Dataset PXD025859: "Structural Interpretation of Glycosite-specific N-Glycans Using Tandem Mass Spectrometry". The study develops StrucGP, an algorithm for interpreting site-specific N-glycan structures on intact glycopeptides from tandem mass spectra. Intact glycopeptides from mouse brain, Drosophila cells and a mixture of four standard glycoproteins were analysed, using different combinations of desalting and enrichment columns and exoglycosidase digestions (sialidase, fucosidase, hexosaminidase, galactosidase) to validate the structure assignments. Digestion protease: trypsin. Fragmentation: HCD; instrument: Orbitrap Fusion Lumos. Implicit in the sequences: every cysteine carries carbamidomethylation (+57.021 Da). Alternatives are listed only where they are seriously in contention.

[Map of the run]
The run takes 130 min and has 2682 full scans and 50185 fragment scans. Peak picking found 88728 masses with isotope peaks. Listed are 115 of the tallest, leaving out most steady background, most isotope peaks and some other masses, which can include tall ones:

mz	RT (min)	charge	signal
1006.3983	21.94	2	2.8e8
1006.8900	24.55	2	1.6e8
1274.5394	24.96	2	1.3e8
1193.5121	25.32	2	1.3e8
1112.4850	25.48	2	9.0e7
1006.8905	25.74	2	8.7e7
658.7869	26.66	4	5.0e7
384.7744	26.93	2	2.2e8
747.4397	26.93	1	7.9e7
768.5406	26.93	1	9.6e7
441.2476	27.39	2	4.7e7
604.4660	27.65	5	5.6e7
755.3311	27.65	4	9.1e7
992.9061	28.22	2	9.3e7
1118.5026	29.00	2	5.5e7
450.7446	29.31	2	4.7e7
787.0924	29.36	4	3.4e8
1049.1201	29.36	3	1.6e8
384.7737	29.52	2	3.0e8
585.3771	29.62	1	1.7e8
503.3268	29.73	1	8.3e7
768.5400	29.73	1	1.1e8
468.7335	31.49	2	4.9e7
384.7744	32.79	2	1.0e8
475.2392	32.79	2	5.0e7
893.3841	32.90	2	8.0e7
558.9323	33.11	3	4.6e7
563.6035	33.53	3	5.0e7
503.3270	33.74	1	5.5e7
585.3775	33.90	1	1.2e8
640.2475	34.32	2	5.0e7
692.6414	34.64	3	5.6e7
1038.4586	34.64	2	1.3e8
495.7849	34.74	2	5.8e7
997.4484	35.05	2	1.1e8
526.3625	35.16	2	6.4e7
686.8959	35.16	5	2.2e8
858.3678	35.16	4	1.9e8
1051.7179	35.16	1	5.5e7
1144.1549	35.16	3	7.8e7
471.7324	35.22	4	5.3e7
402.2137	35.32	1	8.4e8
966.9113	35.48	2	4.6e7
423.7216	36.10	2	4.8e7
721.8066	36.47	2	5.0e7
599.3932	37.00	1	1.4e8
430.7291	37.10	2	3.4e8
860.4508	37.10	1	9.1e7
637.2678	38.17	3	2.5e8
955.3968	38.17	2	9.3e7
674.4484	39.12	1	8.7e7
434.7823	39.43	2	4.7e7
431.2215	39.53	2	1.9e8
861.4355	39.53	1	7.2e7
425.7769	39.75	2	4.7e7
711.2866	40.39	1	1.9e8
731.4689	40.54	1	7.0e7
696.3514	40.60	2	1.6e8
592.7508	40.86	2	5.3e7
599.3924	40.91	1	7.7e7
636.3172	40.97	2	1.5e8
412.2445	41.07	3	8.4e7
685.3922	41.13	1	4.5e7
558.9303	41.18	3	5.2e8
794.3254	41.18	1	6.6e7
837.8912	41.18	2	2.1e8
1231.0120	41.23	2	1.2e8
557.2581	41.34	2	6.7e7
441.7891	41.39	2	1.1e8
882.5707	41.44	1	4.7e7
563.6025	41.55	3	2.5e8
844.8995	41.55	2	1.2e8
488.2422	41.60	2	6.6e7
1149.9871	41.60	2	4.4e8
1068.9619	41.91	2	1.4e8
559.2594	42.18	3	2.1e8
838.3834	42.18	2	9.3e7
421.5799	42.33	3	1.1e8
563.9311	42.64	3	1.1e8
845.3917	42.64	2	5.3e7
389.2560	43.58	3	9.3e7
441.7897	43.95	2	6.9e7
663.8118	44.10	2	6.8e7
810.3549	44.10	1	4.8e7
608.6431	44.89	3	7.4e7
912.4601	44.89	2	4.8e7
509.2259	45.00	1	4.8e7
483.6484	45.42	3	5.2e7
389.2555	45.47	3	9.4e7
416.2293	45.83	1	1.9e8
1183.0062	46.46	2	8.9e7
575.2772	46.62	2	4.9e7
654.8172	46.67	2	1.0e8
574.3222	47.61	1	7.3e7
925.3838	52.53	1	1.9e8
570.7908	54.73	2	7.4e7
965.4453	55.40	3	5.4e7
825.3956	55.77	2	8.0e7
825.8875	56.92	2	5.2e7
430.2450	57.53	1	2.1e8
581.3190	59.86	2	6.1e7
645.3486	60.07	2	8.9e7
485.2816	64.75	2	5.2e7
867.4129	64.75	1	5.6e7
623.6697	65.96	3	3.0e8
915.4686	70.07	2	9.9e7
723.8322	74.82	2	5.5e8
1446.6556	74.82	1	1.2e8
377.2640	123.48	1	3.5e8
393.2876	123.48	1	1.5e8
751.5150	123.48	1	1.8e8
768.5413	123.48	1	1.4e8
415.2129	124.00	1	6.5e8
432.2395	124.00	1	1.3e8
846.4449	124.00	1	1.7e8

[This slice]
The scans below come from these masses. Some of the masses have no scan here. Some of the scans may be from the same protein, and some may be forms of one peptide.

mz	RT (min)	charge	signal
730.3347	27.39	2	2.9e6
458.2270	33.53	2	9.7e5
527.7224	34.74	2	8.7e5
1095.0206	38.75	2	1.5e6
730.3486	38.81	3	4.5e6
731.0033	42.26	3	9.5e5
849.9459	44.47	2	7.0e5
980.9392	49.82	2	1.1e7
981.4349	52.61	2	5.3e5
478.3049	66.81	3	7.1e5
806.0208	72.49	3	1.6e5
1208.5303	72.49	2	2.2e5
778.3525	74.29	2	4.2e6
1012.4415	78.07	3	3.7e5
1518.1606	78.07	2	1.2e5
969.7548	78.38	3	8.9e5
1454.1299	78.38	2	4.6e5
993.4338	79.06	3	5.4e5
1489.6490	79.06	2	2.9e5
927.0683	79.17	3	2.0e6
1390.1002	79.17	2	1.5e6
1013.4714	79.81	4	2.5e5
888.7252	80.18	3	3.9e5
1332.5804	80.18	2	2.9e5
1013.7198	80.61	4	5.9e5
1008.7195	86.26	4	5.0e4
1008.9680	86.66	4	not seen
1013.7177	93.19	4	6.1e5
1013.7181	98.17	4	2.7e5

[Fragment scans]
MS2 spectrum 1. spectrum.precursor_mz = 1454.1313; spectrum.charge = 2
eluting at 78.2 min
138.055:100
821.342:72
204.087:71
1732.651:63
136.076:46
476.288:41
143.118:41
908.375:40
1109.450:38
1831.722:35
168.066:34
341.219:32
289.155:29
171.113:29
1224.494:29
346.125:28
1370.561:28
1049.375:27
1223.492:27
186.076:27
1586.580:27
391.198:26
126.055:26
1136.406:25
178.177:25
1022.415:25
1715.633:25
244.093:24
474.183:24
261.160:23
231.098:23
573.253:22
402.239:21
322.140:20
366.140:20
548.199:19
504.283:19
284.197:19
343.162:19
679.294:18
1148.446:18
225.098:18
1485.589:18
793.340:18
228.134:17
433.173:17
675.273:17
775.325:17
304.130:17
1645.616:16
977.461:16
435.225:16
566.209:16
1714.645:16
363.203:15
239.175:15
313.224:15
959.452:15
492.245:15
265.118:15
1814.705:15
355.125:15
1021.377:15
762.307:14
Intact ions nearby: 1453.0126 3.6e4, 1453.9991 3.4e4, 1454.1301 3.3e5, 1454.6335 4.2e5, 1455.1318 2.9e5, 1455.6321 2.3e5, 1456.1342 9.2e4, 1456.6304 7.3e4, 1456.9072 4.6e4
Peaks accounted for:
821.34 y8
908.38 y9 +S
1022.42 y10 +N
1109.45 y11 +S
1223.49 y12 +N
1370.56 y13 +F
1485.59 y14 +D
1645.62 y15 +C
1732.65 y16 +S
1831.72 y17 +V
171.11 b2 +GI
284.20 b3 +L
341.22 b4 +G
504.28 b5 +Y
977.46 b9
244.09 y3-H2O
1714.65 y16-H2O
1715.63 y16-NH3
1814.71 y17-NH3
959.45 b9-H2O
143.12 a2
313.22 a4
476.29 a5
304.13 internal-GYT-H2O
322.14 internal-GYT
343.16 internal-DQV
346.13 internal-TED
435.23 internal-LGYT
474.18 internal-TEDQ
136.08 imm Y
1224.49 y12 isotope
Ranked matches:
#1 GILGYTEDQVVSCDFNSNSHSSTFDAG (secure, 99%)
Protein: Glyceraldehyde-3-phosphate dehydrogenase (Gapdh, P16858)

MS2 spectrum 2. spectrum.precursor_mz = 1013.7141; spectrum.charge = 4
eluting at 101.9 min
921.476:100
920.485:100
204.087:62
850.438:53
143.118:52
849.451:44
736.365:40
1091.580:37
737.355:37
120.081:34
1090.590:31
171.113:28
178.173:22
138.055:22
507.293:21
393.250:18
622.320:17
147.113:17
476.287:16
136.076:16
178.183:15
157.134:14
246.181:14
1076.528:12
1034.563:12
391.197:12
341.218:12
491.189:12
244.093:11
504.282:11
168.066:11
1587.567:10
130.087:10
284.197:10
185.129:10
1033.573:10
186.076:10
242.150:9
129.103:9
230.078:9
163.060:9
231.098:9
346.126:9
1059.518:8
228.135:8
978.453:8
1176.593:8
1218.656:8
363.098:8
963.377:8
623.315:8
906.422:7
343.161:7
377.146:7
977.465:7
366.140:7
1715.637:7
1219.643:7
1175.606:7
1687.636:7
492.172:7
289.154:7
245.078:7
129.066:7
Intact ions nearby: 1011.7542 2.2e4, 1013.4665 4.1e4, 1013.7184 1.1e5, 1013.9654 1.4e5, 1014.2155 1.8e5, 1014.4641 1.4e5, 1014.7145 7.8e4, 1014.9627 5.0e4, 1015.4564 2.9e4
Compared with scan 1, the neutral mass is about 1144.58 Da heavier. The peaks in common include scan 1's b2, b3, b4, b5 and b9.
Peaks accounted for:
147.11 y1 +K
246.18 y2 +V
393.25 y3 +F
507.29 y4 +N
622.32 y5 +D
736.37 y6 +N
849.45 y7 +L
920.49 y8 +A
1033.57 y9 +I
1090.59 y10 +G
1218.66 y12 +GA
171.11 b2 +GI
284.20 b3 +L
341.22 b4 +G
504.28 b5 +Y
977.47 b9
1076.53 b10 +V
1175.61 b11 +V
129.10 y1-H2O
130.09 y1-NH3
143.12 a2
476.29 a5
129.07 internal-AG
157.13 internal-IA-CO
185.13 internal-IA
228.14 internal-QV
230.08 internal-ND
231.10 internal-TE
242.15 internal-AGI
244.09 internal-DQ
245.08 internal-ED
343.16 internal-DQV
346.13 internal-TED
363.10 internal-SCD
377.15 internal-DNF
491.19 internal-NDNF
120.08 imm F
136.08 imm Y
Ranked matches:
#1 GILGYTEDQVVSCDFN(+0.98)SN(+0.98)SHSSTFDAGAGIALNDNFVK (uncertain, 60%)
#2 GILGYTEDQVVSCDFN(+0.98)SNSHSSTFDAGAGIALNDNFVK selected as M+1 (outside chance, 15%)
Protein: Glyceraldehyde-3-phosphate dehydrogenase (Gapdh, P16858), if the peptide is right

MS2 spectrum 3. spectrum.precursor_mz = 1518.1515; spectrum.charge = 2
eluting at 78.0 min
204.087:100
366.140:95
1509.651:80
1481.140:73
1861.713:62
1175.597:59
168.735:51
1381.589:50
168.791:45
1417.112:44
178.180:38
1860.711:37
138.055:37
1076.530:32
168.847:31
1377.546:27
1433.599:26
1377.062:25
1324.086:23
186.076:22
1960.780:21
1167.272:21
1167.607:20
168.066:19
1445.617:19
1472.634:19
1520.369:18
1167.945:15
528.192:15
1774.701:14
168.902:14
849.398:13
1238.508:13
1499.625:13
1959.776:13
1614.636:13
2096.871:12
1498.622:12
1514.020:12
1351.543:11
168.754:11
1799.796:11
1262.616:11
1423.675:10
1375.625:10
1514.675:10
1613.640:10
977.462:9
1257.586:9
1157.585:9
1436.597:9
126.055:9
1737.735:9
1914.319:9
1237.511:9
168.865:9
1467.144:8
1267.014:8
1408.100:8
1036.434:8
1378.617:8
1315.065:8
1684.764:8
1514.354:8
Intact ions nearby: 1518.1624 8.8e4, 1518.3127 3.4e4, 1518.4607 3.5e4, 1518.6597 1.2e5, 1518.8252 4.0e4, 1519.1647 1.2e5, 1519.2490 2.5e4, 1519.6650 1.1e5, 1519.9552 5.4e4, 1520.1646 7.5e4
Against scan 1, the neutral mass is about 128.04 Da heavier. The peaks in common include that scan's b9. Moved by the same mass: scan 1's y9 to 1036.43 (y11 here), y11 to 1237.51 (y13 here), y12 to 1351.54 (y14 here), y13 to 1498.62 (y15 here), y14 to 1613.64 (y16 here).
Peaks accounted for:
1036.43 y11
1237.51 y13 +SN
1351.54 y14 +N
1498.62 y15 +F
1613.64 y16 +D
1860.71 y18 +SC
1959.78 y19 +V
849.40 b8
977.46 b9 +Q
1076.53 b10 +V
1175.60 b11 +V
1262.62 b12 +S
1684.76 b15 +CDF
1481.14 y28-NH3^2
1157.59 b11-H2O
1315.07 b24-NH3^2
1408.10 b26-NH3^2
1436.60 b27-NH3^2
1509.65 parent-NH3^2
1238.51 y13 isotope
1499.63 y15 isotope
1614.64 y16 isotope
1861.71 y18 isotope
1960.78 y19 isotope
Ranked matches:
#1 GILGYTEDQVVSCDFNSNSHSSTFDAGAG (probable, 90%)
Protein: Glyceraldehyde-3-phosphate dehydrogenase (Gapdh, P16858)

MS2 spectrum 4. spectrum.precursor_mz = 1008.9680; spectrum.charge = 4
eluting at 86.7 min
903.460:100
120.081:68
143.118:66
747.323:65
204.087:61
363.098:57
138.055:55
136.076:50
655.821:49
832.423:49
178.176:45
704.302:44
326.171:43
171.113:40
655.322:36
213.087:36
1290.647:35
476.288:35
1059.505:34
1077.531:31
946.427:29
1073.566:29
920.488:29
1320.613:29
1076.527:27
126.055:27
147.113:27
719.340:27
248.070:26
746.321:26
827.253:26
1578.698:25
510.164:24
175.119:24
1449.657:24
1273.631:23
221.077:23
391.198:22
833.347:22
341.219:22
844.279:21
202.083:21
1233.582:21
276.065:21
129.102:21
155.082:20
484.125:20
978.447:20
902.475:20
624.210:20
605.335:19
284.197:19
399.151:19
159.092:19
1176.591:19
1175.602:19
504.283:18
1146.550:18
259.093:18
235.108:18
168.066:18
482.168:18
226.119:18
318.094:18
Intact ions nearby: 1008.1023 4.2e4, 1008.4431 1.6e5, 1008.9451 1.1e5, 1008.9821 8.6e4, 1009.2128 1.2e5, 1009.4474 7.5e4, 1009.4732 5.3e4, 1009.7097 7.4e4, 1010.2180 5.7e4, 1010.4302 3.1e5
Peaks accounted for: no ion series assigned
Ranked matches: no peptide assigned

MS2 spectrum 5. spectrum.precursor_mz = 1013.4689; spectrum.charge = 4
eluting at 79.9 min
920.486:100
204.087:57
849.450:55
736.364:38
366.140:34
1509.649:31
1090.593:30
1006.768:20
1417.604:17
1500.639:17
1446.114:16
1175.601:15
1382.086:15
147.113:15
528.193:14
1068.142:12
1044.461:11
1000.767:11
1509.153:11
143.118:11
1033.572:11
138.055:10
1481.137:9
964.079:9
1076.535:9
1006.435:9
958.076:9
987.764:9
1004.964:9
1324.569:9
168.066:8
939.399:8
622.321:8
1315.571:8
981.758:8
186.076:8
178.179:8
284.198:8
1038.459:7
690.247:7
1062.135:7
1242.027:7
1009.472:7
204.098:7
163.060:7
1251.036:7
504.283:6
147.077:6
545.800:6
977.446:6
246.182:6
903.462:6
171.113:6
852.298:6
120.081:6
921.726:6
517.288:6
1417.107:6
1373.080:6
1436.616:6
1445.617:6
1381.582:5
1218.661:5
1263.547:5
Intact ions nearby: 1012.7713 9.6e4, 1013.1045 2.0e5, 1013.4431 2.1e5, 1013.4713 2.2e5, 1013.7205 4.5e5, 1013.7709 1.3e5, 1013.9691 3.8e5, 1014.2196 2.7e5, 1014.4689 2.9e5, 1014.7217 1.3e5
Peaks accounted for:
147.11 y1 +K
246.18 y2 +V
622.32 y5 +DNF
736.36 y6 +N
849.45 y7 +L
920.49 y8 +A
1033.57 y9 +I
517.29 y9^2
1090.59 y10 +G
545.80 y10^2
1218.66 y12 +GA
171.11 b2 +GI
284.20 b3 +L
504.28 b5 +GY
1076.54 b10
1175.60 b11 +V
1381.58 b25^2
1417.11 b26^2 +A
1445.62 b27^2 +G
1481.14 b28^2 +A
1509.65 b29^2 +G
903.46 y8-NH3
1242.03 b23-NH3^2
1373.08 b25-NH3^2
1436.62 b27-H2O^2
1500.64 b29-H2O^2
143.12 a2
120.08 imm F
1382.09 b25^2 isotope
1417.60 b26^2 isotope
1446.11 b27^2 isotope
Ranked matches:
#1 GILGYTEDQVVSCDFN(+0.98)SNSHSSTFDAGAGIALNDNFVK (uncertain, 40%)
#2 GILGYTEDQVVSCDFNSN(+0.98)SHSSTFDAGAGIALNDNFVK (uncertain, 40%)
The peaks do not settle the modification site.
Protein: Glyceraldehyde-3-phosphate dehydrogenase (Gapdh, P16858), if the peptide is right

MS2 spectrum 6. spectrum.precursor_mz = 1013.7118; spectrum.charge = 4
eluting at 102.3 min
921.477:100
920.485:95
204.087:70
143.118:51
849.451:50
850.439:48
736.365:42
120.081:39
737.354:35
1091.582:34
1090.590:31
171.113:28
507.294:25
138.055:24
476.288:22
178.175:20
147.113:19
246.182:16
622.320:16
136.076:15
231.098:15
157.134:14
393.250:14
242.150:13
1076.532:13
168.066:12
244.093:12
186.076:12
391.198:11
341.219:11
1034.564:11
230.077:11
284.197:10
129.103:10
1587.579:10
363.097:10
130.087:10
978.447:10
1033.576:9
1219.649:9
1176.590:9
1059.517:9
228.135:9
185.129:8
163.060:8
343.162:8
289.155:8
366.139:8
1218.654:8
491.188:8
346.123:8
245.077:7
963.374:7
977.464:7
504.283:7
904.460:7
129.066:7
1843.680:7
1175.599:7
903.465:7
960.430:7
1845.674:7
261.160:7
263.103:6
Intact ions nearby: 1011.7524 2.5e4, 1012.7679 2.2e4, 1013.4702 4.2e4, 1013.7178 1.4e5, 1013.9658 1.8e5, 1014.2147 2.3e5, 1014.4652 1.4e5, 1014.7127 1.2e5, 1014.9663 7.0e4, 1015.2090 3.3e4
Relative to scan 3, this peptide measures about 1016.53 Da heavier. The peaks in common include scan 3's b9, b10 and b11.
Peaks accounted for:
147.11 y1 +K
246.18 y2 +V
393.25 y3 +F
507.29 y4 +N
622.32 y5 +D
736.37 y6 +N
849.45 y7 +L
920.49 y8 +A
1033.58 y9 +I
1090.59 y10 +G
1218.65 y12 +GA
171.11 b2 +GI
284.20 b3 +L
341.22 b4 +G
504.28 b5 +Y
977.46 b9
1076.53 b10 +V
1175.60 b11 +V
129.10 y1-H2O
130.09 y1-NH3
903.47 y8-NH3
960.43 b9-NH3
143.12 a2
476.29 a5
129.07 internal-AG
157.13 internal-IA-CO
185.13 internal-IA
228.14 internal-QV
230.08 internal-ND
231.10 internal-TE
242.15 internal-AGI
244.09 internal-DQ
245.08 internal-ED
263.10 internal-DF
343.16 internal-DQV
346.12 internal-TED
363.10 internal-SCD
491.19 internal-NDNF
120.08 imm F
136.08 imm Y
904.46 y8-NH3 isotope
1219.65 y12 isotope
Ranked matches:
#1 GILGYTEDQVVSCDFN(+0.98)SN(+0.98)SHSSTFDAGAGIALNDNFVK (uncertain, 50%)
#2 GILGYTEDQVVSCDFNSN(+0.98)SHSSTFDAGAGIALNDNFVK selected as M+1 (outside chance, 10%)
#3 GILGYTEDQVVSCDFN(+0.98)SNSHSSTFDAGAGIALNDNFVK selected as M+1 (outside chance, 10%)
The extra dalton could be deamidation or an isotope peak.
Protein: Glyceraldehyde-3-phosphate dehydrogenase (Gapdh, P16858), if the peptide is right

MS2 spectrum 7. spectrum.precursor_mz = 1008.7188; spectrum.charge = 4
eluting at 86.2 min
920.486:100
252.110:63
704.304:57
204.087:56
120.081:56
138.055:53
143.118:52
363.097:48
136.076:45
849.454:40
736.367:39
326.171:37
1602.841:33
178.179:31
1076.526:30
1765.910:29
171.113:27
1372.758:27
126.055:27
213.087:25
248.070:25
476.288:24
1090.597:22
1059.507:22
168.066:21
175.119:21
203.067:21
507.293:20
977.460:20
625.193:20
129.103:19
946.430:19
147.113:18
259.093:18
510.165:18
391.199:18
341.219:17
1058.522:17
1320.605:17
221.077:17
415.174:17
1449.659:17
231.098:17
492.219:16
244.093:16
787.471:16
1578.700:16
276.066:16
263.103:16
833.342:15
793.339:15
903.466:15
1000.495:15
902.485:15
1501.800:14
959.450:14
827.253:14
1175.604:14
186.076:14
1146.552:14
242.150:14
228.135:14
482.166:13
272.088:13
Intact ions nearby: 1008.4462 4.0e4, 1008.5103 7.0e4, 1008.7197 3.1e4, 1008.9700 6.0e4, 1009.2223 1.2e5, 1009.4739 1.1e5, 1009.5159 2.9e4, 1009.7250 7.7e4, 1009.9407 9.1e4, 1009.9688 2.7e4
Peaks accounted for: no ion series assigned
Ranked matches: no confident match

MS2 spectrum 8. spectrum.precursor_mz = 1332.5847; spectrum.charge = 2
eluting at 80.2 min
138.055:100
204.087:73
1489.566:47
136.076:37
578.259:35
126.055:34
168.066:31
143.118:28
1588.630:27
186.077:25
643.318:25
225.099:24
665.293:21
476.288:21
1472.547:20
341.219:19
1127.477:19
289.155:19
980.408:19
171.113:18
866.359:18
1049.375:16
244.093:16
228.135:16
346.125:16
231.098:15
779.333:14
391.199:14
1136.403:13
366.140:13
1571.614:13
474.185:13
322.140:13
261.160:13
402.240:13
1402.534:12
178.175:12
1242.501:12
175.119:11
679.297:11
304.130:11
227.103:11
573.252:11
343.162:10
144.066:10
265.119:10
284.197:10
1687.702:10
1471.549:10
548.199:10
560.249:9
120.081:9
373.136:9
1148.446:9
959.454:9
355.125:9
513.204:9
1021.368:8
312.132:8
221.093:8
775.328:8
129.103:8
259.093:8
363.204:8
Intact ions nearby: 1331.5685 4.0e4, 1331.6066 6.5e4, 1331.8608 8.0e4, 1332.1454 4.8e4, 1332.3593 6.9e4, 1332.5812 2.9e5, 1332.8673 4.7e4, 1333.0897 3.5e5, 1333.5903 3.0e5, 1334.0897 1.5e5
Compared with scan 1, this peptide measures about 243.09 Da lighter. Recurring here: that scan's b2, b3 and b4. Shifted by that mass: scan 1's y8 to 578.26 (y5 here), y9 to 665.29 (y6 here), y10 to 779.33 (y7 here), y11 to 866.36 (y8 here), y12 to 980.41 (y9 here).
Peaks accounted for:
578.26 y5
665.29 y6 +S
779.33 y7 +N
866.36 y8 +S
980.41 y9 +N
1127.48 y10 +F
1242.50 y11 +D
1402.53 y12 +C
1489.57 y13 +S
1588.63 y14 +V
1687.70 y15 +V
171.11 b2 +GI
284.20 b3 +L
341.22 b4 +G
560.25 y5-H2O
1471.55 y13-H2O
1472.55 y13-NH3
1571.61 y14-NH3
959.45 b9-H2O
143.12 a2
304.13 internal-GYT-H2O
312.13 internal-SHS
322.14 internal-GYT
343.16 internal-DQV
346.13 internal-TED
355.13 internal-EDQ-H2O
373.14 internal-EDQ
474.19 internal-TEDQ
120.08 imm F
136.08 imm Y
Ranked matches:
#1 GILGYTEDQVVSCDFNSNSHSSTF (secure, 99%)
Protein: Glyceraldehyde-3-phosphate dehydrogenase (Gapdh, P16858)

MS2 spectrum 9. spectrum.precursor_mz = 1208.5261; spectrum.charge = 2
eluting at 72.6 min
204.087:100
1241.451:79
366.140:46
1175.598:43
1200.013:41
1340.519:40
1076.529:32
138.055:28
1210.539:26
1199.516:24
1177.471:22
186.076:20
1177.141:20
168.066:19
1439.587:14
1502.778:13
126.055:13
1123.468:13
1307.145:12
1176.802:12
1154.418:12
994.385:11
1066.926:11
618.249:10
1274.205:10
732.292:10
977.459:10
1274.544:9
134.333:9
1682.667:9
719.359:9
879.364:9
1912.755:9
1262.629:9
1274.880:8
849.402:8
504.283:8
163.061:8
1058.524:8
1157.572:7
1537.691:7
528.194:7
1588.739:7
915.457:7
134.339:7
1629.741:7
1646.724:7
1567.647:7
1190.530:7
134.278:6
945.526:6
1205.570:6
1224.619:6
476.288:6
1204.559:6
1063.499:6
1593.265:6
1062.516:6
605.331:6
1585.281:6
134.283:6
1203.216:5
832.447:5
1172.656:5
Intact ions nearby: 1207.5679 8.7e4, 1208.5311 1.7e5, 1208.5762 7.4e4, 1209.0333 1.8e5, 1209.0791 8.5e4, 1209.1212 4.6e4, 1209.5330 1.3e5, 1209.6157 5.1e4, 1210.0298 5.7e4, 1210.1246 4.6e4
Against scan 8, the neutral mass is about 248.12 Da lighter. Shifted by that mass: that scan's y8 to 618.25 (y6 here), y9 to 732.29 (y7 here), y10 to 879.36 (y8 here), y11 to 994.39 (y9 here), y12 to 1154.42 (y10 here).
Peaks accounted for:
618.25 y6
732.29 y7 +N
879.36 y8 +F
994.39 y9 +D
1154.42 y10 +C
1241.45 y11 +S
1340.52 y12 +V
1439.59 y13 +V
1567.65 y14 +Q
1682.67 y15 +D
1912.76 y17 +TE
1066.93 y19^2 +GY
1123.47 y20^2 +L
504.28 b5
605.33 b6 +T
849.40 b8 +ED
977.46 b9 +Q
1076.53 b10 +V
1175.60 b11 +V
1262.63 b12 +S
1537.69 b14 +CD
1058.52 b10-H2O
476.29 a5
1199.52 parent-H2O^2
1200.01 parent-NH3^2
Ranked matches:
#1 GILGYTEDQVVSCDFNSNSHSS (secure, 99%)
Protein: Glyceraldehyde-3-phosphate dehydrogenase (Gapdh, P16858)

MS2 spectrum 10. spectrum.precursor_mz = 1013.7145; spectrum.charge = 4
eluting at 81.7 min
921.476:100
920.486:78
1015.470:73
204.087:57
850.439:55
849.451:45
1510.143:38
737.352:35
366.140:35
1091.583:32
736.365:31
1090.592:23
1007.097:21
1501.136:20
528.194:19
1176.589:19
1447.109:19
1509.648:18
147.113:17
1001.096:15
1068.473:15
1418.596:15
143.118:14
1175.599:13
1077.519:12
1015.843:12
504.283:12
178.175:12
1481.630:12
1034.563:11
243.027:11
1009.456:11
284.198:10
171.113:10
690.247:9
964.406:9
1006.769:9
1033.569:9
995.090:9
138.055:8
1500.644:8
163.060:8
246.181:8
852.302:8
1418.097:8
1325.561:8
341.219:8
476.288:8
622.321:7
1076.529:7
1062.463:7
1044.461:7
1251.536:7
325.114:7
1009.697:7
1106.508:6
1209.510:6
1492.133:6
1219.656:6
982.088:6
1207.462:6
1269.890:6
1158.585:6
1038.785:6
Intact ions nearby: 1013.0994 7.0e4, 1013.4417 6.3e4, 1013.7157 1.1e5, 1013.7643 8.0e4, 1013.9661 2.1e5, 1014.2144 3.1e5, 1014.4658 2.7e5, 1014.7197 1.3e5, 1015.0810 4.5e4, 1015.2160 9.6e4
Peaks accounted for:
147.11 y1 +K
246.18 y2 +V
622.32 y5 +DNF
736.37 y6 +N
849.45 y7 +L
920.49 y8 +A
1033.57 y9 +I
1090.59 y10 +G
1068.47 y30^3
171.11 b2 +GI
284.20 b3 +L
341.22 b4 +G
504.28 b5 +Y
1077.52 b10
1176.59 b11 +V
1481.63 b28^2
1510.14 b29^2 +G
1501.14 b29-H2O^2
143.12 a2
476.29 a5
1009.46 parent-NH3^4
Ranked matches:
#1 GILGYTEDQ(+0.98)VVSCDFNSN(+0.98)SHSSTFDAGAGIALNDNFVK (outside chance, 20%)
#2 GILGYTEDQ(+0.98)VVSCDFN(+0.98)SNSHSSTFDAGAGIALNDNFVK (outside chance, 20%)
#3 GILGYTEDQ(+0.98)VVSCDFNSNSHSSTFDAGAGIALN(+0.98)DNFVK (outside chance, 15%)
#4 GILGYTEDQ(+0.98)VVSCDFNSNSHSSTFDAGAGIALNDNFVK selected as M+1 (outside chance, 10%)
Protein: Glyceraldehyde-3-phosphate dehydrogenase (Gapdh, P16858), if the peptide is right

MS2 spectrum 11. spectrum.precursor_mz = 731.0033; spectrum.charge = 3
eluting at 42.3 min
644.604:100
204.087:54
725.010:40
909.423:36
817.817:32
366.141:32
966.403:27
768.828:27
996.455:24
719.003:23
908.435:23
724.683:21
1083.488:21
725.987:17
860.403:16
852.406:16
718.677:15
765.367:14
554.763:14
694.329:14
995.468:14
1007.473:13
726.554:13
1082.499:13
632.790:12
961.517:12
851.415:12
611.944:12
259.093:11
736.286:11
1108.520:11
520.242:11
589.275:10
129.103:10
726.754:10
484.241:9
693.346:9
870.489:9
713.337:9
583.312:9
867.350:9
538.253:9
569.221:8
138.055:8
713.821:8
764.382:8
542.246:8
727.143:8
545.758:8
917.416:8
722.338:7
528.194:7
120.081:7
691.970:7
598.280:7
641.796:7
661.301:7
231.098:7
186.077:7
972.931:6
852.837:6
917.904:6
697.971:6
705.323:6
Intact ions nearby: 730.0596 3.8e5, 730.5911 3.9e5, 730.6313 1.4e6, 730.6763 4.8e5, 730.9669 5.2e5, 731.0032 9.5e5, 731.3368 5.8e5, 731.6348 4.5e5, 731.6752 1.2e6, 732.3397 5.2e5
Peaks accounted for:
694.33 y6
765.37 y7 +A
852.41 y8 +S
909.42 y9 +G
996.46 y10 +S
1083.49 y11 +S
542.25 y11^2
860.40 b8
1007.47 b9 +F
1108.52 b10 +T
554.76 b10^2
598.28 b11^2 +S
641.80 b12^2 +S
713.82 b14^2 +GS
129.10 y1-H2O
545.76 b10-H2O^2
589.28 b11-H2O^2
632.79 b12-H2O^2
661.30 b13-H2O^2
120.08 imm F
Ranked matches:
#1 TKSEN(+0.98)GLEFTSSGSAN(+0.98)TETTK (favoured, 80%)
Protein: Non-selective voltage-gated ion channel VDAC1 (Vdac1, Q60932), if the peptide is right

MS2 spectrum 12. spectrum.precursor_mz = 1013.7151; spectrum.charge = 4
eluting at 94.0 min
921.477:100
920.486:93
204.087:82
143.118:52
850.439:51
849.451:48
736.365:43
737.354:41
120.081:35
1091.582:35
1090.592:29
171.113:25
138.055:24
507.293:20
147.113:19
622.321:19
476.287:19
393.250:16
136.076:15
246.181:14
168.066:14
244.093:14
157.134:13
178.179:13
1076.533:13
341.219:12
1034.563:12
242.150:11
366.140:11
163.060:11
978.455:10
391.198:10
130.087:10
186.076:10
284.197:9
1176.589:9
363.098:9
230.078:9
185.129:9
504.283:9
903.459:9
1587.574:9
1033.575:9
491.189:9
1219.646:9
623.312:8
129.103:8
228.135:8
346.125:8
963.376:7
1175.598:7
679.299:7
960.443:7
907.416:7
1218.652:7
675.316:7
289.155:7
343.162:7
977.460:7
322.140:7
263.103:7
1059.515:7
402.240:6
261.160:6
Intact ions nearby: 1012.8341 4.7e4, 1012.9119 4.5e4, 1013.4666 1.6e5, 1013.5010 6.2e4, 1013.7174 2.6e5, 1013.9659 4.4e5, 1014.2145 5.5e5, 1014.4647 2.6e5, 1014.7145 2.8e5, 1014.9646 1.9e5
Against scan 3, the neutral mass is about 1016.54 Da heavier. The peaks in common include that scan's b9, b10 and b11.
Peaks accounted for:
147.11 y1 +K
246.18 y2 +V
393.25 y3 +F
507.29 y4 +N
622.32 y5 +D
736.37 y6 +N
849.45 y7 +L
920.49 y8 +A
1033.58 y9 +I
1090.59 y10 +G
1218.65 y12 +GA
171.11 b2 +GI
284.20 b3 +L
341.22 b4 +G
504.28 b5 +Y
977.46 b9
1076.53 b10 +V
1175.60 b11 +V
129.10 y1-H2O
130.09 y1-NH3
903.46 y8-NH3
143.12 a2
476.29 a5
157.13 internal-IA-CO
185.13 internal-IA
228.14 internal-QV
230.08 internal-ND
242.15 internal-AGI
244.09 internal-DQ
263.10 internal-DF
322.14 internal-GYT
343.16 internal-DQV
346.13 internal-TED
363.10 internal-SCD
491.19 internal-NDNF
120.08 imm F
136.08 imm Y
1219.65 y12 isotope
Ranked matches:
#1 GILGYTEDQVVSCDFN(+0.98)SN(+0.98)SHSSTFDAGAGIALNDNFVK (uncertain, 50%)
#2 GILGYTEDQVVSCDFN(+0.98)SNSHSSTFDAGAGIALNDNFVK selected as M+1 (outside chance, 35%)
Protein: Glyceraldehyde-3-phosphate dehydrogenase (Gapdh, P16858)

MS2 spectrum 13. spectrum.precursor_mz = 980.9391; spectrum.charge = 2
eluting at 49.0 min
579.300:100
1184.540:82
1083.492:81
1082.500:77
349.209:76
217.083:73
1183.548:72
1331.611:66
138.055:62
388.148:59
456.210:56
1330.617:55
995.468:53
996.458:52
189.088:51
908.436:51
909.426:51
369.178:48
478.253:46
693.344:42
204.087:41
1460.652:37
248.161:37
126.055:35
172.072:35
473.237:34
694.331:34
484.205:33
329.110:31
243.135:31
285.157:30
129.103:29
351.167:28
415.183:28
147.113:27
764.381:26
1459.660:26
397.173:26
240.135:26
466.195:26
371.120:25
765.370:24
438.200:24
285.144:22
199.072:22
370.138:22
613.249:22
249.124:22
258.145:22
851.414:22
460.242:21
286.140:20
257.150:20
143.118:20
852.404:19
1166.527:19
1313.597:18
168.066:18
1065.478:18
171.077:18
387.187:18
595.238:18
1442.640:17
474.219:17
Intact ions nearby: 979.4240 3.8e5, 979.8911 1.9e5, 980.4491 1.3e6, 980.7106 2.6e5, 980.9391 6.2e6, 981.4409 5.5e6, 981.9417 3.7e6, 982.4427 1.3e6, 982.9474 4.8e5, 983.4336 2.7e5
Peaks accounted for:
147.11 y1 +K
248.16 y2 +T
349.21 y3 +T
478.25 y4 +E
579.30 y5 +T
694.33 y6 +N(+0.98)
765.37 y7 +A
852.40 y8 +S
909.43 y9 +G
996.46 y10 +S
1083.49 y11 +S
1184.54 y12 +T
1331.61 y13 +F
1460.65 y14 +E
217.08 b2 +SE
388.15 b4 +NG
129.10 y1-H2O
460.24 y4-H2O
1065.48 y11-H2O
1166.53 y12-H2O
1313.60 y13-H2O
1442.64 y14-H2O
199.07 b2-H2O
370.14 b4-H2O
371.12 b4-NH3
484.21 b5-NH3
613.25 b6-NH3
189.09 a2
172.07 internal-NG
243.14 internal-LE
249.12 internal-FT
285.16 internal-NGL
Ranked matches:
#1 SENGLEFTSSGSAN(+0.98)TETTK (probable, 90%)
Protein: Non-selective voltage-gated ion channel VDAC1 (Vdac1, Q60932)

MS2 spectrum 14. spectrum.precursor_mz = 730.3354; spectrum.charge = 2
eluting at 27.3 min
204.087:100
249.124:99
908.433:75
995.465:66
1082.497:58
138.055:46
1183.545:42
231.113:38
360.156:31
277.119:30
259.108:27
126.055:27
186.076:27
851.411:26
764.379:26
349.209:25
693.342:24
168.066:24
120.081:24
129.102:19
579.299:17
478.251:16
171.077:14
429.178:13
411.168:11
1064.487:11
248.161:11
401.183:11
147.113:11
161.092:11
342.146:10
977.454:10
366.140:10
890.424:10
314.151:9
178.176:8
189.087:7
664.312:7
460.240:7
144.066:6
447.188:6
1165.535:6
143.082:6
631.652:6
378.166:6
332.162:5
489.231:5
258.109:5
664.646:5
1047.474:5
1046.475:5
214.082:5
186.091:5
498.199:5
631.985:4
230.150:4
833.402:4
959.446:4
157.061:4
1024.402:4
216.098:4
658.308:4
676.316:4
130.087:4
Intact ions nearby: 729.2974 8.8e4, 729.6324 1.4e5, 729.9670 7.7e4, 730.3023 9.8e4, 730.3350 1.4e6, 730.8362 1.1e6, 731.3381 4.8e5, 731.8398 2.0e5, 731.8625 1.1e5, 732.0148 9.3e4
Relative to scan 13, the neutral mass is about 501.21 Da lighter. The peaks in common include that scan's y1, y2, y3, y4 and y5.
Peaks accounted for:
147.11 y1 +K
248.16 y2 +T
349.21 y3 +T
478.25 y4 +E
579.30 y5 +T
693.34 y6 +N
764.38 y7 +A
851.41 y8 +S
908.43 y9 +G
995.47 y10 +S
1082.50 y11 +S
1183.55 y12 +T
277.12 b2 +EF
378.17 b3 +T
129.10 y1-H2O
130.09 y1-NH3
230.15 y2-H2O
460.24 y4-H2O
676.32 y6-NH3
833.40 y8-H2O
890.42 y9-H2O
977.45 y10-H2O
489.23 y10-H2O^2
1064.49 y11-H2O
1165.54 y12-H2O
259.11 b2-H2O
360.16 b3-H2O
447.19 b4-H2O
249.12 a2
161.09 internal-TS-CO
171.08 internal-TS-H2O
189.09 internal-TS
216.10 internal-NT
120.08 imm F
Ranked matches:
#1 EFTSSGSANTETTK (secure, 99%)
Protein: Non-selective voltage-gated ion channel VDAC1 (Vdac1, Q60932)

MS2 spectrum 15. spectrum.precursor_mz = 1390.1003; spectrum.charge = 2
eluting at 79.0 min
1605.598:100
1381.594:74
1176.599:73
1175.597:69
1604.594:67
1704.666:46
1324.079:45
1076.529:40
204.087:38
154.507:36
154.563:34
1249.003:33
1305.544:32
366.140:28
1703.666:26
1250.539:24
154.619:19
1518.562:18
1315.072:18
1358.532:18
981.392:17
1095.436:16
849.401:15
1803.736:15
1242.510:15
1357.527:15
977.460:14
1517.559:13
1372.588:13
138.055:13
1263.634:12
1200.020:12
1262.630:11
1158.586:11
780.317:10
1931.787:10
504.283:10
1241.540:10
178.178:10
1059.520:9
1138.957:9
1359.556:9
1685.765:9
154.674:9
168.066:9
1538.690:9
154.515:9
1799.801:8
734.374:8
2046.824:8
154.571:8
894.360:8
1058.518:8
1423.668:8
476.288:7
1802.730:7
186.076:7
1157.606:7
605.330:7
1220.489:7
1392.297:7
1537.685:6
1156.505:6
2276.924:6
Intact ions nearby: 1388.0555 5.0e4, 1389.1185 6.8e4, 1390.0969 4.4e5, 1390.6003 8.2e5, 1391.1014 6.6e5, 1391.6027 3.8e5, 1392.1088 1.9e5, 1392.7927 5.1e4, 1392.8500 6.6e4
Compared with scan 8, this peptide measures about 115.03 Da heavier. Shifted by that mass: scan 8's y6 to 780.32 (y7 here), y7 to 894.36 (y8 here), y8 to 981.39 (y9 here), y9 to 1095.44 (y10 here), y10 to 1242.51 (y11 here).
Peaks accounted for:
780.32 y7
894.36 y8 +N
981.39 y9 +S
1095.44 y10 +N
1242.51 y11 +F
1357.53 y12 +D
1517.56 y13 +C
1604.59 y14 +S
1703.67 y15 +V
1802.73 y16 +V
504.28 b5
605.33 b6 +T
734.37 b7 +E
849.40 b8 +D
977.46 b9 +Q
1076.53 b10 +V
1175.60 b11 +V
1262.63 b12 +S
1537.69 b14 +CD
1058.52 b10-H2O
1241.54 b23-NH3^2
1315.07 b24-NH3^2
476.29 a5
1381.59 parent-NH3^2
1059.52 b10-H2O isotope
1176.60 b11 isotope
1263.63 b12 isotope
1358.53 y12 isotope
1518.56 y13 isotope
1538.69 b14 isotope
1605.60 y14 isotope
1704.67 y15 isotope
1803.74 y16 isotope
Ranked matches:
#1 GILGYTEDQVVSCDFNSNSHSSTFD (secure, 99%)
Protein: Glyceraldehyde-3-phosphate dehydrogenase (Gapdh, P16858)

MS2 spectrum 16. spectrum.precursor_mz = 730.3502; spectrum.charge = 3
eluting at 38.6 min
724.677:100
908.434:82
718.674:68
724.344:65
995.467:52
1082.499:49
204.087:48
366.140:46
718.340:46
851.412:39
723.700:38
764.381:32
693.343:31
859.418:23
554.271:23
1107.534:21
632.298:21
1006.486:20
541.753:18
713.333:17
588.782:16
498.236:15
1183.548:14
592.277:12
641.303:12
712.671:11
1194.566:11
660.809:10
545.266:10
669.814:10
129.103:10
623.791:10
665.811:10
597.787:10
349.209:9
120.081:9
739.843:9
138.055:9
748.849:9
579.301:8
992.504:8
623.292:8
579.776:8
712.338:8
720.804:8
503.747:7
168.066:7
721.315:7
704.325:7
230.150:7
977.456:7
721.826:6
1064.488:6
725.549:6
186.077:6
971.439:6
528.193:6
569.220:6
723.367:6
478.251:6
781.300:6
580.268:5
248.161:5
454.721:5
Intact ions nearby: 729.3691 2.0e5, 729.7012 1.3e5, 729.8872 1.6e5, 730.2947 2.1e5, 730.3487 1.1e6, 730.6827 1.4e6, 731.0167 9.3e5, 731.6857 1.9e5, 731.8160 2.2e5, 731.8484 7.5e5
Relative to scan 14, the neutral mass is about 729.37 Da heavier. The peaks in common include scan 14's y5, y6, y7, y8, y9, y10, y11 and y12. Moved by the same mass: scan 14's b2 to 1006.49 (b9 here), b3 to 1107.53 (b10 here).
Peaks accounted for:
248.16 y2 +TK
349.21 y3 +T
478.25 y4 +E
579.30 y5 +T
693.34 y6 +N
764.38 y7 +A
851.41 y8 +S
908.43 y9 +G
454.72 y9^2
995.47 y10 +S
498.24 y10^2
1082.50 y11 +S
541.75 y11^2
1183.55 y12 +T
592.28 y12^2
665.81 y13^2 +F
230.15 b2 +TK
859.42 b8
1006.49 b9 +F
503.75 b9^2
1107.53 b10 +T
554.27 b10^2
1194.57 b11 +S
597.79 b11^2
641.30 b12^2 +S
669.81 b13^2 +G
713.33 b14^2 +S
748.85 b15^2 +A
971.44 b19^2
129.10 y1-H2O
977.46 y10-H2O
1064.49 y11-H2O
721.83 y14-NH3^2
545.27 b10-H2O^2
588.78 b11-H2O^2
632.30 b12-H2O^2
660.81 b13-H2O^2
704.33 b14-H2O^2
739.84 b15-H2O^2
724.34 parent-H2O^3
724.68 parent-NH3^3
120.08 imm F
Ranked matches:
#1 TKSENGLEFTSSGSANTETTK (secure, 99%)
Protein: Non-selective voltage-gated ion channel VDAC1 (Vdac1, Q60932)

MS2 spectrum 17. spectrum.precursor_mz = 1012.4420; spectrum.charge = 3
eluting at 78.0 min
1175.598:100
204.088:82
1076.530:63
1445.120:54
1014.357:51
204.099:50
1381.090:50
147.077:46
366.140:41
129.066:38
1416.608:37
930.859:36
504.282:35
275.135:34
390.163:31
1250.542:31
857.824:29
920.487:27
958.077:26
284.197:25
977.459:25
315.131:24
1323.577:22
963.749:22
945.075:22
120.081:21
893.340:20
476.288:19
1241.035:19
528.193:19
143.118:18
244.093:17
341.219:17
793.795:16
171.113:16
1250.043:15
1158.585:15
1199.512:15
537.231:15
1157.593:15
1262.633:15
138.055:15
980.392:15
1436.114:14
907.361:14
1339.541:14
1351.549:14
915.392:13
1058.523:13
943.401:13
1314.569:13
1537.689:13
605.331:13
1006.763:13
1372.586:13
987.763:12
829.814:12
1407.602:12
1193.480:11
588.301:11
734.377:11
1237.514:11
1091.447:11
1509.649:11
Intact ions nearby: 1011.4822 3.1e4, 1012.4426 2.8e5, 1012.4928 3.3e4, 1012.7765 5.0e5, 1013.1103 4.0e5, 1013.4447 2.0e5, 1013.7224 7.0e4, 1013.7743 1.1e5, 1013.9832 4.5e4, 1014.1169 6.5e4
Same neutral mass as scan 3, in a different charge state and at about the same time. Shared peaks include that scan's b9, b10, b11, b12, y13 and y14.
Peaks accounted for:
147.08 y2 +AG
204.10 y3 +G
275.14 y4 +A
390.16 y5 +D
537.23 y6 +F
1237.51 y13
1351.55 y14 +N
930.86 y18^2
980.39 y19^2 +V
171.11 b2 +GI
284.20 b3 +L
341.22 b4 +G
504.28 b5 +Y
605.33 b6 +T
734.38 b7 +E
977.46 b9 +DQ
1076.53 b10 +V
1175.60 b11 +V
1262.63 b12 +S
1537.69 b14 +CD
1199.51 b22^2
1250.04 b23^2 +T
1323.58 b24^2 +F
1381.09 b25^2 +D
1416.61 b26^2 +A
1445.12 b27^2 +G
129.07 y2-H2O
1339.54 y25-NH3^2
1058.52 b10-H2O
1157.59 b11-H2O
1241.04 b23-H2O^2
1314.57 b24-H2O^2
1372.59 b25-NH3^2
1407.60 b26-H2O^2
1436.11 b27-H2O^2
143.12 a2
476.29 a5
1006.76 parent-NH3^3
244.09 internal-DQ
315.13 internal-DAGA
120.08 imm F
1250.54 b23^2 isotope
Ranked matches:
#1 GILGYTEDQVVSCDFNSNSHSSTFDAGAG (secure, 99%)
Protein: Glyceraldehyde-3-phosphate dehydrogenase (Gapdh, P16858)

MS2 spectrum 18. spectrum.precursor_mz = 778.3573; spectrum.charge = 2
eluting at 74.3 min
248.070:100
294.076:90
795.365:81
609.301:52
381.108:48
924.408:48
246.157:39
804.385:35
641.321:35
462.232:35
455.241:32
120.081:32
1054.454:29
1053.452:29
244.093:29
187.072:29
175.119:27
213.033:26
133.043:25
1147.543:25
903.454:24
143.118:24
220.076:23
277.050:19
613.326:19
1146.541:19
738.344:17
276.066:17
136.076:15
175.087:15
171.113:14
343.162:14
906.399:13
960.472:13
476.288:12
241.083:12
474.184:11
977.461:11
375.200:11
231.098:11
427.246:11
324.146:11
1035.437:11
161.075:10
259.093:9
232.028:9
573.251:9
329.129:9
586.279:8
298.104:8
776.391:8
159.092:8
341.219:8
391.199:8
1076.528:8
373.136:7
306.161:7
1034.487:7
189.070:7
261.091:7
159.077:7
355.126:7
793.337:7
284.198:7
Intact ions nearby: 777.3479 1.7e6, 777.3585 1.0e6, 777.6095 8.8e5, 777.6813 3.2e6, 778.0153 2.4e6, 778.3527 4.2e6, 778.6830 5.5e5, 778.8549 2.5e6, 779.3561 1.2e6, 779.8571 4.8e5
Relative to scan 9, the neutral mass is about 860.34 Da lighter. The peaks in common include that scan's b9 and b10. Shifted by that mass: scan 9's y10 to 294.08 (y2 here), y11 to 381.11 (y3 here).
Peaks accounted for:
294.08 y2 +CD
381.11 y3 +S
171.11 b2 +GI
284.20 b3 +L
341.22 b4 +G
977.46 b9
1076.53 b10 +V
276.07 y2-H2O
143.12 a2
133.04 imm C(cam)
136.08 imm Y
Ranked matches:
#1 GILGYTEDQVVSCD (secure, 99%)
Protein: Glyceraldehyde-3-phosphate dehydrogenase (Gapdh, P16858)

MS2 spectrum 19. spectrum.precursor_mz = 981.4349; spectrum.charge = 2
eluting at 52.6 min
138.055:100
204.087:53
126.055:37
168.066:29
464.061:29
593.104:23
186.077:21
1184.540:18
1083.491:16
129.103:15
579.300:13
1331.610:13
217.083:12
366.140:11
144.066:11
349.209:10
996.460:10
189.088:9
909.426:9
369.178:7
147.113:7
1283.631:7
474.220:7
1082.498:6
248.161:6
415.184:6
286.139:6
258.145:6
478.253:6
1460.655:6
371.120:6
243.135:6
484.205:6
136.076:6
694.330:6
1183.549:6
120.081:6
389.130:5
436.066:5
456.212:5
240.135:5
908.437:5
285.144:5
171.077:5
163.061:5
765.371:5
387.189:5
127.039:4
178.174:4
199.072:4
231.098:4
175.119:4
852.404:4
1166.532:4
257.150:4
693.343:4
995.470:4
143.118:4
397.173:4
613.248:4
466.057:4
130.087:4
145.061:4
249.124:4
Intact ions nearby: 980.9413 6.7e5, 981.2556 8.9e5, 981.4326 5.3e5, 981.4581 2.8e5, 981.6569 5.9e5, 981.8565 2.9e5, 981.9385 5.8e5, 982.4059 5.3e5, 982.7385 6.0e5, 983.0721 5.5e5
Relative to scan 13, this peptide measures about 0.99 Da heavier. Recurring here: that scan's y7, y8, y9, y10, y11, y12, y13 and y14. Moved by the same mass: scan 13's b4 to 389.13.
Peaks accounted for:
147.11 y1 +K
248.16 y2 +T
349.21 y3 +T
478.25 y4 +E
579.30 y5 +T
694.33 y6 +N(+0.98)
765.37 y7 +A
852.40 y8 +S
909.43 y9 +G
996.46 y10 +S
1083.49 y11 +S
1184.54 y12 +T
1331.61 y13 +F
1460.66 y14 +E
217.08 b2 +SE
389.13 b4 +N(+0.98)G
129.10 y1-H2O
130.09 y1-NH3
1166.53 y12-H2O
199.07 b2-H2O
371.12 b4-H2O
484.21 b5-H2O
613.25 b6-H2O
189.09 a2
415.18 internal-EN(+0.98)GL
120.08 imm F
Ranked matches:
#1 SEN(+0.98)GLEFTSSGSAN(+0.98)TETTK (secure, 98%)
Protein: Non-selective voltage-gated ion channel VDAC1 (Vdac1, Q60932)

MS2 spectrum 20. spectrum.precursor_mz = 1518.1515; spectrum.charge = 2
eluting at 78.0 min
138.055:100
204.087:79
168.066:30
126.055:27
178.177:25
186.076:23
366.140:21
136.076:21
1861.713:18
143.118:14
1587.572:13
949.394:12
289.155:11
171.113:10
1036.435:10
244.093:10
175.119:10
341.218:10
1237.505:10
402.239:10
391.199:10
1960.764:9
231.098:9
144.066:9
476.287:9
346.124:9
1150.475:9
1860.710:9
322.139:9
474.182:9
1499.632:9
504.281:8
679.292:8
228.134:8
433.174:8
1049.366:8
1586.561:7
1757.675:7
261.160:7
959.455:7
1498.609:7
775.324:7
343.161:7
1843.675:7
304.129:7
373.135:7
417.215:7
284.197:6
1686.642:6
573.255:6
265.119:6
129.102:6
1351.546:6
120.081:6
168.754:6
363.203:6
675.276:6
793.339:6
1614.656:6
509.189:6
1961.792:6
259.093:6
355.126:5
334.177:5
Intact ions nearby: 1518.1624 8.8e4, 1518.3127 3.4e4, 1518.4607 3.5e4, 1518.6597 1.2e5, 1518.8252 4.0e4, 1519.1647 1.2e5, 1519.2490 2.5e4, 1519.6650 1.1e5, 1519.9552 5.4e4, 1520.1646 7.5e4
The same precursor as scan 3 and at about the same time. The peaks in common include that scan's y11, y13, y14, y15 and y18.
Peaks accounted for:
949.39 y10
1036.44 y11 +S
1150.48 y12 +N
1237.51 y13 +S
1351.55 y14 +N
1498.61 y15 +F
1860.71 y18 +SCD
171.11 b2 +GI
284.20 b3 +L
341.22 b4 +G
504.28 b5 +Y
1843.68 y18-NH3
959.46 b9-H2O
143.12 a2
476.29 a5
120.08 imm F
136.08 imm Y
1861.71 y18 isotope
Ranked matches:
#1 GILGYTEDQVVSCDFNSNSHSSTFDAGAG (probable, 90%)
Protein: Glyceraldehyde-3-phosphate dehydrogenase (Gapdh, P16858)

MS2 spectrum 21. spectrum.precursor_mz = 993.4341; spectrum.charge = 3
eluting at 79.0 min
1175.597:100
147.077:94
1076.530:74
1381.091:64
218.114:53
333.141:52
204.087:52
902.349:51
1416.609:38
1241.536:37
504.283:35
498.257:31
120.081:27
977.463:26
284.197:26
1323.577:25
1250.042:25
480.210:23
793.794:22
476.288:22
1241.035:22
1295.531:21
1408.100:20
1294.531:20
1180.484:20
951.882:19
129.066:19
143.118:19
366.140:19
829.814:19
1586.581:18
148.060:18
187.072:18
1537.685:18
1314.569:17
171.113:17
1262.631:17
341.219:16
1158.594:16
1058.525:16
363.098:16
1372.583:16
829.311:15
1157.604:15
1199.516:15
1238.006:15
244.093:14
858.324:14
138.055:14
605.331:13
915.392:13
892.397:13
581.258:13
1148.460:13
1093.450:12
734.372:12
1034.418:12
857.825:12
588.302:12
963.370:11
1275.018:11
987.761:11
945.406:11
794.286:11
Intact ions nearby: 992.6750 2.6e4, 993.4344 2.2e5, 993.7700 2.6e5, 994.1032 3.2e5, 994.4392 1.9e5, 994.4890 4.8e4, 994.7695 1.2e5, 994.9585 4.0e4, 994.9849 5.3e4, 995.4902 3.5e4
Relative to scan 3, the neutral mass is about 57.01 Da lighter. The peaks in common include scan 3's b9, b10, b11 and b12. Shifted by that mass: scan 3's y13 to 1180.48 (y12 here), y14 to 1294.53 (y13 here).
Peaks accounted for:
147.08 y2 +GA
218.11 y3 +A
333.14 y4 +D
480.21 y5 +F
581.26 y6 +T
1093.45 y11
1180.48 y12 +S
1294.53 y13 +N
902.35 y17^2
951.88 y18^2 +V
1238.01 y23^2
171.11 b2 +GI
284.20 b3 +L
341.22 b4 +G
504.28 b5 +Y
605.33 b6 +T
734.37 b7 +E
977.46 b9 +DQ
1076.53 b10 +V
1175.60 b11 +V
1262.63 b12 +S
1537.69 b14 +CD
1199.52 b22^2
1250.04 b23^2 +T
1323.58 b24^2 +F
1381.09 b25^2 +D
1416.61 b26^2 +A
129.07 y2-H2O
1058.53 b10-H2O
1241.04 b23-H2O^2
1241.54 b23-NH3^2
1314.57 b24-H2O^2
1372.58 b25-NH3^2
1408.10 b26-NH3^2
143.12 a2
476.29 a5
987.76 parent-NH3^3
187.07 internal-DA
244.09 internal-DQ
363.10 internal-SCD
120.08 imm F
1295.53 y13 isotope
Ranked matches:
#1 GILGYTEDQVVSCDFNSNSHSSTFDAGA (secure, 99%)
Protein: Glyceraldehyde-3-phosphate dehydrogenase (Gapdh, P16858)

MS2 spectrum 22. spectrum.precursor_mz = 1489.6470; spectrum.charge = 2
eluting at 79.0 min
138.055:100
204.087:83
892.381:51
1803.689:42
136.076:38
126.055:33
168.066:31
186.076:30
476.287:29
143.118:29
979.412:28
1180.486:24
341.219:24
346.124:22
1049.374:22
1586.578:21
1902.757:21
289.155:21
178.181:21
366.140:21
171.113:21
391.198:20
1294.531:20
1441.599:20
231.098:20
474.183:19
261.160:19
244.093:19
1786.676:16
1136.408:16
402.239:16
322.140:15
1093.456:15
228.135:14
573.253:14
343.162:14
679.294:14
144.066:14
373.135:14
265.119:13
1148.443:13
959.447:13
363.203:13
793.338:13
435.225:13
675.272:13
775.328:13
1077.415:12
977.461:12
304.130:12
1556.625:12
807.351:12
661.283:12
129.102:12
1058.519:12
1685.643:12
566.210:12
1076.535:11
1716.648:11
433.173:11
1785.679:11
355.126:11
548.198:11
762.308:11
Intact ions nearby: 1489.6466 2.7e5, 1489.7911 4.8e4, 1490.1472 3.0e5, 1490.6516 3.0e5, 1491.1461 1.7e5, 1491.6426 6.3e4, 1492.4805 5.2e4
The same neutral mass as scan 21, at another charge and at about the same time. Shared peaks include scan 21's b2, b4, b9, b10, y11, y12 and y13.
Peaks accounted for:
892.38 y9
979.41 y10 +S
1093.46 y11 +N
1180.49 y12 +S
1294.53 y13 +N
1441.60 y14 +F
1556.63 y15 +D
1716.65 y16 +C
1803.69 y17 +S
1902.76 y18 +V
171.11 b2 +GI
341.22 b4 +LG
977.46 b9
1076.54 b10 +V
1785.68 y17-H2O
1786.68 y17-NH3
959.45 b9-H2O
1058.52 b10-H2O
143.12 a2
244.09 internal-DAG
304.13 internal-GYT-H2O
322.14 internal-GYT
343.16 internal-DQV
346.12 internal-TED
355.13 internal-EDQ-H2O
373.14 internal-EDQ
435.23 internal-LGYT
474.18 internal-TEDQ
136.08 imm Y
Ranked matches:
#1 GILGYTEDQVVSCDFNSNSHSSTFDAGA (probable, 90%)
Protein: Glyceraldehyde-3-phosphate dehydrogenase (Gapdh, P16858)

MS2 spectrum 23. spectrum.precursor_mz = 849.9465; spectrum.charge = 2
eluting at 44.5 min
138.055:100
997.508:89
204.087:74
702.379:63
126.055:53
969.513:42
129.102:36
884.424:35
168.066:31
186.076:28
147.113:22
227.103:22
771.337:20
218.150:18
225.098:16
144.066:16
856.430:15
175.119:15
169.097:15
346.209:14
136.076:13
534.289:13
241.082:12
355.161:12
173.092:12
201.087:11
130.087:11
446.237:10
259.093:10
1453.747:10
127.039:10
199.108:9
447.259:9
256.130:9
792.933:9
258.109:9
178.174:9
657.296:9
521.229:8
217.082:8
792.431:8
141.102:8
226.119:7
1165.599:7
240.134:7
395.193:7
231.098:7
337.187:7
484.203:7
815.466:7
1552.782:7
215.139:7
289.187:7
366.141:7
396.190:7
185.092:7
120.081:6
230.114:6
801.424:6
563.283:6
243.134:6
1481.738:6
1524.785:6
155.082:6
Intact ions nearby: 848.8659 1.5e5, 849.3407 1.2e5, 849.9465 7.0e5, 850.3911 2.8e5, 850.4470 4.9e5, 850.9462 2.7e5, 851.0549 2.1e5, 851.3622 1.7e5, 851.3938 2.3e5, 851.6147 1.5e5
Peaks accounted for:
147.11 y1 +K
218.15 y2 +A
289.19 y3 +A
346.21 y4 +G
447.26 y5 +T
534.29 y6 +S
702.38 y8 +PA
815.47 y9 +I
792.43 y17^2
657.30 b7
771.34 b8 +N
884.42 b9 +I
997.51 b10 +I
1165.60 b12 +PA
1481.74 b16
1552.78 b17 +A
129.10 y1-H2O
130.09 y1-NH3
856.43 a9
969.51 a10
1453.75 a16
1524.79 a17
230.11 internal-TGA
256.13 internal-PAS
792.93 y17^2 isotope
Ranked matches:
#1 DGRGAAQ(+0.98)NIIPASTGAAK (probable, 90%)
Protein: Glyceraldehyde-3-phosphate dehydrogenase (Gapdh, P16858)

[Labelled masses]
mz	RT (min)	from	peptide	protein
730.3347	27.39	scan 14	EFTSSGSANTETTK	Vdac1
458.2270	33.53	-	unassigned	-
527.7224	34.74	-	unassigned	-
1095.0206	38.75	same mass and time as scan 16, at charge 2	TKSENGLEFTSSGSANTETTK	Vdac1
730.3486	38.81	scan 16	TKSENGLEFTSSGSANTETTK	Vdac1
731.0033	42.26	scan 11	TKSEN(+0.98)GLEFTSSGSAN(+0.98)TETTK (uncertain)	Vdac1, if the peptide is right
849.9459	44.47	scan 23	DGRGAAQ(+0.98)NIIPASTGAAK	Gapdh
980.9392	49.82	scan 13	SENGLEFTSSGSAN(+0.98)TETTK	Vdac1
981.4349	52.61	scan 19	SEN(+0.98)GLEFTSSGSAN(+0.98)TETTK	Vdac1
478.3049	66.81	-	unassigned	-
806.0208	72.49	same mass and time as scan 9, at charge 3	GILGYTEDQVVSCDFNSNSHSS	Gapdh
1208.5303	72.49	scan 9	GILGYTEDQVVSCDFNSNSHSS	Gapdh
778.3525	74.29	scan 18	GILGYTEDQVVSCD	Gapdh
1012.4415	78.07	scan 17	GILGYTEDQVVSCDFNSNSHSSTFDAGAG	Gapdh
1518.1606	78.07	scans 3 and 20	GILGYTEDQVVSCDFNSNSHSSTFDAGAG	Gapdh
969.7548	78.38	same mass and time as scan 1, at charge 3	GILGYTEDQVVSCDFNSNSHSSTFDAG	Gapdh
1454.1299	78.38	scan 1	GILGYTEDQVVSCDFNSNSHSSTFDAG	Gapdh
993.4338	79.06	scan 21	GILGYTEDQVVSCDFNSNSHSSTFDAGA	Gapdh
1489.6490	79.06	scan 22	GILGYTEDQVVSCDFNSNSHSSTFDAGA	Gapdh
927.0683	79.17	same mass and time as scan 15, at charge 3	GILGYTEDQVVSCDFNSNSHSSTFD	Gapdh
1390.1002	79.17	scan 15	GILGYTEDQVVSCDFNSNSHSSTFD	Gapdh
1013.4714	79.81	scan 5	GILGYTEDQVVSCDFN(+0.98)SNSHSSTFDAGAGIALNDNFVK (only a guess)	Gapdh, if the peptide is right
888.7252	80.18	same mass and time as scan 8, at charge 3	GILGYTEDQVVSCDFNSNSHSSTF	Gapdh
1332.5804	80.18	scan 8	GILGYTEDQVVSCDFNSNSHSSTF	Gapdh
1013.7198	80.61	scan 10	GILGYTEDQ(+0.98)VVSCDFNSN(+0.98)SHSSTFDAGAGIALNDNFVK (only a guess)	Gapdh, if the peptide is right
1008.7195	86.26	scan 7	unassigned	-
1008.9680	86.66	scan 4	unassigned	-
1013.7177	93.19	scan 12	GILGYTEDQVVSCDFN(+0.98)SN(+0.98)SHSSTFDAGAGIALNDNFVK (modification uncertain)	Gapdh
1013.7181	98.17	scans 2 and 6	GILGYTEDQVVSCDFN(+0.98)SN(+0.98)SHSSTFDAGAGIALNDNFVK (uncertain)	Gapdh, if the peptide is right

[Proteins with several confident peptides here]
- Scans 1, 3, 8, 9, 12, 15, 17, 18, 20, 21, 22 and 23: 9 peptides of Glyceraldehyde-3-phosphate dehydrogenase (Gapdh, P16858). These scans cover residues 196-213 and 270-307 of its 333 residues. Scans 2, 5, 6 and 10 may belong here too.
- Scans 13, 14, 16 and 19: 3 peptides of Non-selective voltage-gated ion channel VDAC1 (Vdac1, Q60932). These scans cover residues 46-66 of its 296 residues. Scan 11 may belong here too.